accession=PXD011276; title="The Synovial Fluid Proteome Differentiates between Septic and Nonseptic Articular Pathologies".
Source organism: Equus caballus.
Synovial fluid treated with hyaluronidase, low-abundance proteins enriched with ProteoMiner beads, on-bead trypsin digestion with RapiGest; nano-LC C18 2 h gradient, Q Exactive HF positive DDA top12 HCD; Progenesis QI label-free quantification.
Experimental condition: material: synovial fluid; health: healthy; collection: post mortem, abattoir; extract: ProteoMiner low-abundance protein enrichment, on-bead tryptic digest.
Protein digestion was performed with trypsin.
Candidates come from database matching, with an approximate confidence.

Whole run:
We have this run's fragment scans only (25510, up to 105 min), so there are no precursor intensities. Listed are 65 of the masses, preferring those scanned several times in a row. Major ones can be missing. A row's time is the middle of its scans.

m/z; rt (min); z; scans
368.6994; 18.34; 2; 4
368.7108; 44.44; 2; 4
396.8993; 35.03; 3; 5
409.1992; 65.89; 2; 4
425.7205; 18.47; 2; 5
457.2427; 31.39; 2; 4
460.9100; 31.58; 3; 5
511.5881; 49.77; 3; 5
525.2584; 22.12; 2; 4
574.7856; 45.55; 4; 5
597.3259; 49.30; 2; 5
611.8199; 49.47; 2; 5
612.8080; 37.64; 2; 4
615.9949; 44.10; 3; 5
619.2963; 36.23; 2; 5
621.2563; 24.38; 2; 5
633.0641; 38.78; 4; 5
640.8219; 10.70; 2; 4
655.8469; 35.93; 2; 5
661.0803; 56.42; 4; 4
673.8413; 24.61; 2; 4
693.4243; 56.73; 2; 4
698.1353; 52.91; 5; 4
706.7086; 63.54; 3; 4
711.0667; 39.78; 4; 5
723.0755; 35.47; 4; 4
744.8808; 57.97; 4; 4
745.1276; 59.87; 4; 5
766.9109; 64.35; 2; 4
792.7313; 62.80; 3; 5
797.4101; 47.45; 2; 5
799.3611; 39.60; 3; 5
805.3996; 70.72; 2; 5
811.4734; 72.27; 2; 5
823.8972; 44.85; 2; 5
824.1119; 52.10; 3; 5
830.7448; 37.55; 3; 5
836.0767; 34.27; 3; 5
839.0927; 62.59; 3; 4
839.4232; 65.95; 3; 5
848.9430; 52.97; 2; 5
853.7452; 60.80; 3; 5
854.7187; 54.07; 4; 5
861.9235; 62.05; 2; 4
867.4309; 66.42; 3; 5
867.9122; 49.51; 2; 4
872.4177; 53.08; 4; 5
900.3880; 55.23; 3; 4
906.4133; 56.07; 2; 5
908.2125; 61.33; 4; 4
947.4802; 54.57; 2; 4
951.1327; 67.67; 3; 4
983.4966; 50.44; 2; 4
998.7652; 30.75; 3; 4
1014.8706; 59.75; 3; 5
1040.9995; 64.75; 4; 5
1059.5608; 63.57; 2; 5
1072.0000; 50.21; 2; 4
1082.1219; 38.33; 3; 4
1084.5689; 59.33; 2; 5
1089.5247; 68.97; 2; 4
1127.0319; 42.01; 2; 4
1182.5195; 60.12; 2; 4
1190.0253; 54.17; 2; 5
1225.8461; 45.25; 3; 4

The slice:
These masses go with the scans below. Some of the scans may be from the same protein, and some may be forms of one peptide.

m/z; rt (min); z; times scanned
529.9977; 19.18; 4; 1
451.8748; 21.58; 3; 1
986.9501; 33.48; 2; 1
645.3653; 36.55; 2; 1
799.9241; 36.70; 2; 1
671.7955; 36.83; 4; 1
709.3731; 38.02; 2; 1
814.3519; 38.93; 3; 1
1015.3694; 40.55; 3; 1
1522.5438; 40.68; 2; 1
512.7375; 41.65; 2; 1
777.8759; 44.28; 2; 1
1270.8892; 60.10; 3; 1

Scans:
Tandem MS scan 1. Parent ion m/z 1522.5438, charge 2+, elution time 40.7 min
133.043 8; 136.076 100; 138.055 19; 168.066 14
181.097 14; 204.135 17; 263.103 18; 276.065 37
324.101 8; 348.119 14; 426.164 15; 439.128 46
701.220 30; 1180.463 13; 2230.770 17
Fragment matches: 204.135 is y2, 1180.463 is y10, 2230.770 is y18, 263.103 is b2, 426.164 is b3, 701.220 is b5, 276.065 is internal C(cam)D, 324.101 is internal YC(cam), 439.128 is internal DYC(cam), 133.043 is immonium C(cam), 136.076 is immonium Y
Call: FDYC(cam)DIPEC(cam)EDEC(cam)MHC(cam)SGENYEGK
Match confidence: 0.90
Competing matches: none found
Protein: Plasminogen (PLG, A0A9L0SQ87)

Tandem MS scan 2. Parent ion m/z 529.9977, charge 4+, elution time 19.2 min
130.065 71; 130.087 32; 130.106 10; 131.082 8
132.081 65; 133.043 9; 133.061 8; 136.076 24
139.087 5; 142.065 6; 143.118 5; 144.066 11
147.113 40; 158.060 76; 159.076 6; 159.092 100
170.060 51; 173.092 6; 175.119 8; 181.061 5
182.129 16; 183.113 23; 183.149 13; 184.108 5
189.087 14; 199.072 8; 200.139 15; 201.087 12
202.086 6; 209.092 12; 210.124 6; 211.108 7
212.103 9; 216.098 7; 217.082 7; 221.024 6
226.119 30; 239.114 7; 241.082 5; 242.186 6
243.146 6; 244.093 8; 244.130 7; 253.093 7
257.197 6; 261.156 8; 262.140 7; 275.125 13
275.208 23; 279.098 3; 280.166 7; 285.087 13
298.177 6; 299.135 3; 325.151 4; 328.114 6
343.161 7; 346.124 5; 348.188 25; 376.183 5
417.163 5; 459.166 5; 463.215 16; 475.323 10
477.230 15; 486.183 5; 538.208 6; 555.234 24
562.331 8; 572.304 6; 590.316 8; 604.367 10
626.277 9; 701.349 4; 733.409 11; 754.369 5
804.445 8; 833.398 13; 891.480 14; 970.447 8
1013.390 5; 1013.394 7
Fragment matches: 147.113 is y1, 261.156 is y2, 131.082 is y2^2, 348.188 is y3, 463.215 is y4, 626.277 is y5, 754.369 is y6, 970.447 is y8, 130.087 is y1-17, 243.146 is y2-18, 244.130 is y2-17, 136.076 is immonium Y, 159.092 is immonium W
Call: WDTNKLDHHTDKYDSNK
Match confidence: 0.90
Competing matches: none found
Protein: Coagulation factor XIII A chain (F13A1, F6UZI2)

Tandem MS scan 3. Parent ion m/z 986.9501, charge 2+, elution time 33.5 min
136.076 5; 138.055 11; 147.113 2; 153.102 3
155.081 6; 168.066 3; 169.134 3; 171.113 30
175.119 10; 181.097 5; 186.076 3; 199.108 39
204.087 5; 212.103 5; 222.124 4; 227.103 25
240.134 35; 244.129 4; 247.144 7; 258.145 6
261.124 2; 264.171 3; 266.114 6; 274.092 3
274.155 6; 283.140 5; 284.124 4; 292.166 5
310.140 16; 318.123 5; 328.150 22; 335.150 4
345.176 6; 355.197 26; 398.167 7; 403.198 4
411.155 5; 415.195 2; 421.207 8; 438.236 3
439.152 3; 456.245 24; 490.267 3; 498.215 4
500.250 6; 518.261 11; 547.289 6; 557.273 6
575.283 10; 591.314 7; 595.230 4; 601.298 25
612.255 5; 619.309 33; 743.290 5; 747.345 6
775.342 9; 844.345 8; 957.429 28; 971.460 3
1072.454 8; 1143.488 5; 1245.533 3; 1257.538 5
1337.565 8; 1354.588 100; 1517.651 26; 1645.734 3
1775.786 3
Fragment matches: 175.119 is y1, 335.150 is y2, 498.215 is y3, 612.255 is y4, 743.290 is y5, 844.345 is y6, 957.429 is y7, 1072.454 is y8, 1143.488 is y9, 1257.538 is y10, 1354.588 is y11, 1517.651 is y12, 1645.734 is y13, 199.108 is b2, 328.150 is b3, 456.245 is b4, 619.309 is b5, 318.123 is y2-17, 595.230 is y4-17, 1337.565 is y11-17, 181.097 is b2-18, 310.140 is b3-18, 438.236 is b4-18, 601.298 is b5-18, 171.113 is a2, 591.314 is a5, 212.103 is internal PN, 227.103 is internal PE, 240.134 is internal EK-18, 258.145 is internal EK, 261.124 is internal YP, 264.171 is internal KY-28, 283.140 is internal PNA, 292.166 is internal KY, 355.197 is internal PEK, 398.167 is internal PNAD, 403.198 is internal EKY-18, 421.207 is internal EKY, 518.261 is internal PEKY, 136.076 is immonium Y
Call: TPEKYPNADLTMNYC(cam)R
Match confidence: 0.99
Competing matches: none found
Protein: Plasminogen (PLG, A0A9L0SQ87)

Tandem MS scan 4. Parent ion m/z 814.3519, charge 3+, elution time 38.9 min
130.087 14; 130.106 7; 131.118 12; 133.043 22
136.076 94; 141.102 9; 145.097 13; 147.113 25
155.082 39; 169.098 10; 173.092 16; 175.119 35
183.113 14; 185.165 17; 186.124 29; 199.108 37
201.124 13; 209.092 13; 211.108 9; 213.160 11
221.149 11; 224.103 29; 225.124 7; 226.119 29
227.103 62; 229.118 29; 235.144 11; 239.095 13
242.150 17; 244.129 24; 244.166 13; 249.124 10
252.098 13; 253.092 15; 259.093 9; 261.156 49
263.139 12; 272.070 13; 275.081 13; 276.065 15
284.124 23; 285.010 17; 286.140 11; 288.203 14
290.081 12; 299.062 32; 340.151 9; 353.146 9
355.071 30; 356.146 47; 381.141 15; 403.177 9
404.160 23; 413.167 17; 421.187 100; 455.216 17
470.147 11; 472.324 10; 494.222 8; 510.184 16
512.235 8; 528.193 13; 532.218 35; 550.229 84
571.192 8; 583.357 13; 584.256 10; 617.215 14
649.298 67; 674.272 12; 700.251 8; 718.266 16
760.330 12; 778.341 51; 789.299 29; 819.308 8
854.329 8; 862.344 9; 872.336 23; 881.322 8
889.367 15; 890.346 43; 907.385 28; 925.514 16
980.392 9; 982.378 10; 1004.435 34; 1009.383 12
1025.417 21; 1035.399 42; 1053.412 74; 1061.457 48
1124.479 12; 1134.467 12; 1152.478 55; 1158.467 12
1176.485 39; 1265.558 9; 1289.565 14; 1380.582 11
Fragment matches: 147.113 is y1, 261.156 is y2, 421.187 is y3, 550.229 is y4, 649.298 is y5, 778.341 is y6, 907.385 is y7, 1004.435 is y8, 1061.457 is y9, 1176.485 is y10, 1289.565 is y11, 173.092 is b2, 674.272 is b6, 789.299 is b7, 890.346 is b8, 1053.412 is b9, 1152.478 is b10, 1265.558 is b11, 1380.582 is b12, 130.087 is y1-17, 244.129 is y2-17, 403.177 is y3-18, 404.160 is y3-17, 532.218 is y4-18, 760.330 is y6-18, 889.367 is y7-18, 1158.467 is y10-18, 155.082 is b2-18, 872.336 is b8-18, 1035.399 is b9-18, 1134.467 is b10-18, 145.097 is a2, 1025.417 is a9, 1124.479 is a10, 185.165 is internal VL-28, 199.108 is internal PE-28, 201.124 is internal LD-28, 209.092 is internal PE-18, 213.160 is internal VL, 227.103 is internal PE, 229.118 is internal LD, 235.144 is internal YV-28, 249.124 is internal TF, 253.092 is internal HD, 259.093 is internal EE, 263.139 is internal YV, 272.070 is internal EC(cam)-18, 275.081 is internal C(cam)N, 284.124 is internal GPE, 286.140 is internal LDG, 290.081 is internal EC(cam), 356.146 is internal PEE, 413.167 is internal GPEE, 455.216 is internal PEEV, 470.147 is internal GC(cam)HD, 584.256 is internal PEEVE, 133.043 is immonium C(cam), 136.076 is immonium Y
Call: ATFGC(cam)HDTYVLDGPEEVEC(cam)NK
Match confidence: 0.99
Competing matches: none found
Protein: Beta-2-glycoprotein 1 (APOH, F6Z041)

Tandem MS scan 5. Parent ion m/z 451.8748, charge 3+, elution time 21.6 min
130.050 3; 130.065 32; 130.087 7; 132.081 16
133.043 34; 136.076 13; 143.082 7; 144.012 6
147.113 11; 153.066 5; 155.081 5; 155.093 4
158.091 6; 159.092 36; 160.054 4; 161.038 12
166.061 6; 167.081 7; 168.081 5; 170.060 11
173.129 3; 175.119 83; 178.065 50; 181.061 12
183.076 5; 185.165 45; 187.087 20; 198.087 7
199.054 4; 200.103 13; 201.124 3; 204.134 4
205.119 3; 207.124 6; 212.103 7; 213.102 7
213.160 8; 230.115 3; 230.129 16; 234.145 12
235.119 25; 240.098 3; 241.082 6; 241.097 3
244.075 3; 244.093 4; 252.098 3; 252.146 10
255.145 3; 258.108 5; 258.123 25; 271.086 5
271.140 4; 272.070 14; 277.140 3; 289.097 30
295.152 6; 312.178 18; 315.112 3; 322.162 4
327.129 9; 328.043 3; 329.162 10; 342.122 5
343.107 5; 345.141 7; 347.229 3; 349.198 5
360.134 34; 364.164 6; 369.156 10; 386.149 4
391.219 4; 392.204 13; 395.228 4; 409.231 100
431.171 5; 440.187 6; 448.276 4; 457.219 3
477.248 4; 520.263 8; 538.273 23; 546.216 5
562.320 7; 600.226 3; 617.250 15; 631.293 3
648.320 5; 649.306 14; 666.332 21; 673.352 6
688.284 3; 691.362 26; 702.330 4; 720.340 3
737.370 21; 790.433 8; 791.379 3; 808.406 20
Fragment matches: 175.119 is y1, 312.178 is y2, 409.231 is y3, 205.119 is y3^2, 538.273 is y4, 666.332 is y5, 737.370 is y6, 808.406 is y7, 289.097 is b2, 360.134 is b3, 546.216 is b4, 617.250 is b5, 688.284 is b6, 158.091 is y1-17, 295.152 is y2-17, 391.219 is y3-18, 392.204 is y3-17, 520.263 is y4-18, 648.320 is y5-18, 649.306 is y5-17, 720.340 is y6-17, 791.379 is y7-17, 271.086 is b2-18, 272.070 is b2-17, 342.122 is b3-18, 343.107 is b3-17, 600.226 is b5-17, 133.043 is a1, 143.082 is internal AA, 200.103 is internal QA, 207.124 is internal PH-28, 230.115 is internal QE-28, 230.129 is internal AW-28, 235.119 is internal PH, 240.098 is internal QE-18, 258.108 is internal QE, 258.123 is internal AW, 271.140 is internal AAQ, 329.162 is internal AWA, 364.164 is internal EPH, 457.219 is internal QAWA, 159.092 is immonium W
Call: C(cam)QAWAAQEPHR
Match confidence: 0.99
Competing matches: none found
Protein: Plasminogen (PLG, A0A9L0SQ87)

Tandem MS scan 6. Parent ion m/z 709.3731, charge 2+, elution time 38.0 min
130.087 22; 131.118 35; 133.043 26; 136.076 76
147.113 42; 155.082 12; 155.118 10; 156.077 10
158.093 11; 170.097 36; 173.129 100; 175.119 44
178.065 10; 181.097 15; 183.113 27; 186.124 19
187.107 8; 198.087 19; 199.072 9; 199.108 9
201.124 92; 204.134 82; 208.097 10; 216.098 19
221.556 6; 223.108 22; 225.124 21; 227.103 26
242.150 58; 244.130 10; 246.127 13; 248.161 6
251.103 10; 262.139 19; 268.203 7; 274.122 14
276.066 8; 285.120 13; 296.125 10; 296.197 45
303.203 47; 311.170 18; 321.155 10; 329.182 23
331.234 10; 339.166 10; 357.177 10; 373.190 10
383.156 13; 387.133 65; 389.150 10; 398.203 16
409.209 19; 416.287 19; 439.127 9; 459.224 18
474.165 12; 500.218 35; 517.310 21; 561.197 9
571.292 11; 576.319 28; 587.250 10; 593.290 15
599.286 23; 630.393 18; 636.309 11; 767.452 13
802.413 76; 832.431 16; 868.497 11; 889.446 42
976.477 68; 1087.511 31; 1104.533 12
Fragment matches: 147.113 is y1, 204.134 is y2, 303.203 is y3, 416.287 is y4, 576.319 is y5, 802.413 is y7, 889.446 is y8, 976.477 is y9, 1104.533 is y10, 201.124 is b2, 130.087 is y1-17, 186.124 is y2-18, 187.107 is y2-17, 1087.511 is y10-17, 183.113 is b2-18, 296.197 is b3-18, 173.129 is a2, 198.087 is internal QS-18, 199.108 is internal PE-28, 216.098 is internal QS, 227.103 is internal PE, 242.150 is internal IQ, 246.127 is internal C(cam)I-28, 274.122 is internal C(cam)I, 311.170 is internal SIQ-18, 329.182 is internal SIQ, 373.190 is internal C(cam)IV, 387.133 is internal PEC(cam), 474.165 is internal SPEC(cam), 500.218 is internal PEC(cam)I, 599.286 is internal PEC(cam)IV, 133.043 is immonium C(cam)
Call: LSIQSSPEC(cam)IVGK
Match confidence: 0.99
Competing matches: none found
Protein: Coagulation factor XIII A chain (F13A1, F6UZI2)

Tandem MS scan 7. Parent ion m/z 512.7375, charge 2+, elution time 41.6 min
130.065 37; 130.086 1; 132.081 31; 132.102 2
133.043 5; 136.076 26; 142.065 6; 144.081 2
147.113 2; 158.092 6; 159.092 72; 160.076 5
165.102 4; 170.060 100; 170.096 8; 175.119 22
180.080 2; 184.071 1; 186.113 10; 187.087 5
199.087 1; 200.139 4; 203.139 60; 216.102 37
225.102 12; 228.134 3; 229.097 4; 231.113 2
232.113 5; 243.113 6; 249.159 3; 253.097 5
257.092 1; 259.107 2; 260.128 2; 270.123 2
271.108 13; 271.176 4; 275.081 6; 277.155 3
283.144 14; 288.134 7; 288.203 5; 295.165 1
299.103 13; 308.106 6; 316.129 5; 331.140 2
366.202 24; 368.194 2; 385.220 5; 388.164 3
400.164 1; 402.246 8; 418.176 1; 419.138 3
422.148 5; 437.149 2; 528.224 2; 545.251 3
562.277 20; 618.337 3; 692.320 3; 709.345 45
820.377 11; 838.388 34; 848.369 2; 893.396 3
Fragment matches: 175.119 is y1, 288.203 is y2, 402.246 is y3, 562.277 is y4, 709.345 is y5, 838.388 is y6, 316.129 is b2, 158.092 is y1-17, 271.176 is y2-17, 385.220 is y3-17, 545.251 is y4-17, 692.320 is y5-17, 820.377 is y6-18, 288.134 is a2, 388.164 is internal C(cam)NL, 419.138 is internal EFC(cam)-18, 422.148 is internal FC(cam)N, 437.149 is internal EFC(cam), 133.043 is immonium C(cam), 159.092 is immonium W
Call: WEFC(cam)NLR
Match confidence: 0.99
Competing matches: none found
Protein: Plasminogen (PLG, A0A9L0SQ87)

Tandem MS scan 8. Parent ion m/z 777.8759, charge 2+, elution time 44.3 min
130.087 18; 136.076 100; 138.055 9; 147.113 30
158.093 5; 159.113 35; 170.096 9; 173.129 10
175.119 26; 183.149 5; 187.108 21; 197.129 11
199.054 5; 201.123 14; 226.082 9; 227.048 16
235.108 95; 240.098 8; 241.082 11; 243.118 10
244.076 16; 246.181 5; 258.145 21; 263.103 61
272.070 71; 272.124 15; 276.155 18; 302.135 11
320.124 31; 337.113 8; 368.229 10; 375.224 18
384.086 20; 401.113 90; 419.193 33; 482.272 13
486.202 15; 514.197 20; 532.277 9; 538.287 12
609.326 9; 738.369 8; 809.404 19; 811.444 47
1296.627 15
Fragment matches: 147.113 is y1, 276.155 is y2, 375.224 is y3, 538.287 is y4, 609.326 is y5, 738.369 is y6, 809.404 is y7, 263.103 is b2, 130.087 is y1-17, 258.145 is y2-18, 235.108 is a2, 272.124 is internal AEA, 136.076 is immonium Y
Call: DFINQQAEAYVEK
Match confidence: 0.99
Competing matches: none found
Protein: Secretogranin-3 (SCG3, A0A9L0RZR1)

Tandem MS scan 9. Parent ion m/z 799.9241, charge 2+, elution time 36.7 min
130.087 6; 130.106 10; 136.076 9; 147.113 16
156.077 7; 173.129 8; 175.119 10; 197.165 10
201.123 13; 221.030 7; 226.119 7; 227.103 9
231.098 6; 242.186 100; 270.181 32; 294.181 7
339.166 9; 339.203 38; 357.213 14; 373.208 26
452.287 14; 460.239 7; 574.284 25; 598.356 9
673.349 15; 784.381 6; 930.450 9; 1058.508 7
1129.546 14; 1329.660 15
Fragment matches: none
Call: unknown

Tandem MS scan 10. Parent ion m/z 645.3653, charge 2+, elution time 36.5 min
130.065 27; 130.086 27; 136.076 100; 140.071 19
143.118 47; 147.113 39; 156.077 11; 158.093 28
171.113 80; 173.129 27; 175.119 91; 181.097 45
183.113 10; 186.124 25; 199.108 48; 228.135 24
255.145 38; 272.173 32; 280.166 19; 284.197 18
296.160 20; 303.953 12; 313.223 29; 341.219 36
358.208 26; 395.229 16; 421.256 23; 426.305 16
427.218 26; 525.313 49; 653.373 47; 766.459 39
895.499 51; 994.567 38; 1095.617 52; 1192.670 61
Fragment matches: 175.119 is y1, 272.173 is y2, 525.313 is y5, 653.373 is y6, 766.459 is y7, 895.499 is y8, 994.567 is y9, 1095.617 is y10, 1192.670 is y11, 296.160 is b3, 395.229 is b4, 158.093 is y1-17, 255.145 is y2-17, 171.113 is internal PT-28, 181.097 is internal PT-18, 199.108 is internal PT, 427.218 is internal PTVE
Call: PPTVELQGPVPR
Match confidence: 0.99
Competing matches: none found
Protein: Coagulation factor XIII A chain (F13A1, F6UZI2)

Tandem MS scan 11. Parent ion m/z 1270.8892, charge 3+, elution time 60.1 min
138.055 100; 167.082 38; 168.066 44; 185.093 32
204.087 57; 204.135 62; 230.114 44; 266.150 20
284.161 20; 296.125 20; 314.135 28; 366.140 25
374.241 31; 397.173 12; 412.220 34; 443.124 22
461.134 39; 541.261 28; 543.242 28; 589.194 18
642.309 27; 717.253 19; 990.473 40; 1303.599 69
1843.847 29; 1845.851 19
Fragment matches: 204.135 is y2, 374.241 is y4, 990.473 is y9, 1303.599 is y12, 1843.847 is y17, 461.134 is b4, 589.194 is b5, 717.253 is b6, 443.124 is b4-18, 266.150 is internal VPS-18, 284.161 is internal VPS, 296.125 is internal PTD-18, 314.135 is internal PTD, 412.220 is internal QVPS, 541.261 is internal PSVQE, 543.242 is internal PTDTQ, 642.309 is internal PTDTQV
Call: C(pyrocam)SETQQSFSNSSPTDTQVPSVQEPSEPDC(cam)MLGIGK
Match confidence: 0.35
Competing matches: none found
Protein: Plasminogen (PLG, A0A9L0SQ87), if the peptide is right

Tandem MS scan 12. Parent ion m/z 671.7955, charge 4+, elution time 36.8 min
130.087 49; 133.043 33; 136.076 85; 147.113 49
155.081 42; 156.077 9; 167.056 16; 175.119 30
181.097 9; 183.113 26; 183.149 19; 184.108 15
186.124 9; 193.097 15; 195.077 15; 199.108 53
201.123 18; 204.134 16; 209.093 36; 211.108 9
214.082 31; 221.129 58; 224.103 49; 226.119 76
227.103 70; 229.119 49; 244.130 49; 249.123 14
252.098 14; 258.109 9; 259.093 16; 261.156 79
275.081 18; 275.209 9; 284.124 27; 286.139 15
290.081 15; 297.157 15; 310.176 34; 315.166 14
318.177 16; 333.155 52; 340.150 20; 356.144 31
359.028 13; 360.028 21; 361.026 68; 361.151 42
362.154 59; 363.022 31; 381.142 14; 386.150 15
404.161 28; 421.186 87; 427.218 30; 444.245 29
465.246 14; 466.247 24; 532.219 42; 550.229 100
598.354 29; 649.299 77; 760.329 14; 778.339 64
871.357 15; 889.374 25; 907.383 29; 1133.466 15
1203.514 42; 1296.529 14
Compared with scan 4, the neutral mass is about 243.12 Da heavier. Shared peaks include scan 4's y1, y2, y3, y4, y5, y6 and y7. Moved by the same mass: that scan's b8 to 1133.466 (b10 here), b9 to 1296.529 (b11 here).
Fragment matches: 147.113 is y1, 261.156 is y2, 421.186 is y3, 550.229 is y4, 649.299 is y5, 778.339 is y6, 907.383 is y7, 244.130 is b2, 315.166 is b3, 1133.466 is b10, 1296.529 is b11, 130.087 is y1-17, 404.161 is y3-17, 532.219 is y4-18, 760.329 is y6-18, 889.374 is y7-18, 226.119 is b2-18, 227.103 is b2-17, 297.157 is b3-18, 1203.514 is b21-18^2, 155.081 is internal GP, 201.123 is internal LD-28, 221.129 is internal TF-28, 229.119 is internal LD, 249.123 is internal TF, 259.093 is internal EE, 275.081 is internal C(cam)N, 284.124 is internal GPE, 286.139 is internal LDG, 290.081 is internal EC(cam), 356.144 is internal PEE, 133.043 is immonium C(cam), 136.076 is immonium Y
Call: DKATFGC(cam)HDTYVLDGPEEVEC(cam)NK
Match confidence: 0.99
Competing matches: none found
Protein: Beta-2-glycoprotein 1 (APOH, F6Z041)

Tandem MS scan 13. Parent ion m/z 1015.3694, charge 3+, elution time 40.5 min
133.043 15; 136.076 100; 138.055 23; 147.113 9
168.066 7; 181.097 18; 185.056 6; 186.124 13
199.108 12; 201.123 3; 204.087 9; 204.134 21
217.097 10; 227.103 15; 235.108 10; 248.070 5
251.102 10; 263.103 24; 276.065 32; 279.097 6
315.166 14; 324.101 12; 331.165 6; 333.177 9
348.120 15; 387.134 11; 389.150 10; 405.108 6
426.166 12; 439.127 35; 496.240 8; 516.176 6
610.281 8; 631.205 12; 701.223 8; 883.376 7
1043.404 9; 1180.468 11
The same neutral mass as scan 1, in a different charge state and at about the same time. Shared peaks include scan 1's b2, b3, b5, y2 and y10.
Fragment matches: 147.113 is y1, 204.134 is y2, 333.177 is y3, 496.240 is y4, 610.281 is y5, 883.376 is y8, 1043.404 is y9, 1180.468 is y10, 263.103 is b2, 426.166 is b3, 701.223 is b5, 186.124 is y2-18, 315.166 is y3-18, 235.108 is a2, 199.108 is internal PE-28, 227.103 is internal PE, 248.070 is internal C(cam)S, 251.102 is internal DY-28, 276.065 is internal C(cam)D, 279.097 is internal DY, 324.101 is internal YC(cam), 387.134 is internal PEC(cam), 389.150 is internal C(cam)DI, 405.108 is internal C(cam)ED, 439.127 is internal DYC(cam), 516.176 is internal PEC(cam)E, 631.205 is internal PEC(cam)ED, 133.043 is immonium C(cam), 136.076 is immonium Y
Call: FDYC(cam)DIPEC(cam)EDEC(cam)MHC(cam)SGENYEGK
Match confidence: 0.90
Competing matches: none found
Protein: Plasminogen (PLG, A0A9L0SQ87)

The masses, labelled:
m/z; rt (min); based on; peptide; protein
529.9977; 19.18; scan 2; WDTNKLDHHTDKYDSNK; F13A1
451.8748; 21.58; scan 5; C(cam)QAWAAQEPHR; PLG
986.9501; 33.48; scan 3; TPEKYPNADLTMNYC(cam)R; PLG
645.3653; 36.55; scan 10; PPTVELQGPVPR; F13A1
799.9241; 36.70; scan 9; unassigned; -
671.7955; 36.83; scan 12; DKATFGC(cam)HDTYVLDGPEEVEC(cam)NK; APOH
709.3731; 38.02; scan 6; LSIQSSPEC(cam)IVGK; F13A1
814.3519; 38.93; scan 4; ATFGC(cam)HDTYVLDGPEEVEC(cam)NK; APOH
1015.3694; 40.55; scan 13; FDYC(cam)DIPEC(cam)EDEC(cam)MHC(cam)SGENYEGK; PLG
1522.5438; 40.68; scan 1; FDYC(cam)DIPEC(cam)EDEC(cam)MHC(cam)SGENYEGK; PLG
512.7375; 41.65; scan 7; WEFC(cam)NLR; PLG
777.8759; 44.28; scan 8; DFINQQAEAYVEK; SCG3
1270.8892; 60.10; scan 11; C(pyrocam)SETQQSFSNSSPTDTQVPSVQEPSEPDC(cam)MLGIGK (only a guess); PLG, if the peptide is right

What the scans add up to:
- Scans 1, 3, 5, 7 and 13: 4 peptides of Plasminogen (PLG, A0A9L0SQ87). These scans cover residues 240-263, 479-494, 513-519 and 570-580 of its 878 residues. Scan 11 may belong here too.
- Scans 2, 6 and 10: 3 peptides of Coagulation factor XIII A chain (F13A1, F6UZI2). These scans cover residues 27-38, 58-74 and 145-157 of its 732 residues.
- Scans 4 and 12: 2 peptides of Beta-2-glycoprotein 1 (APOH, F6Z041). These scans cover residues 228-250 of its 345 residues.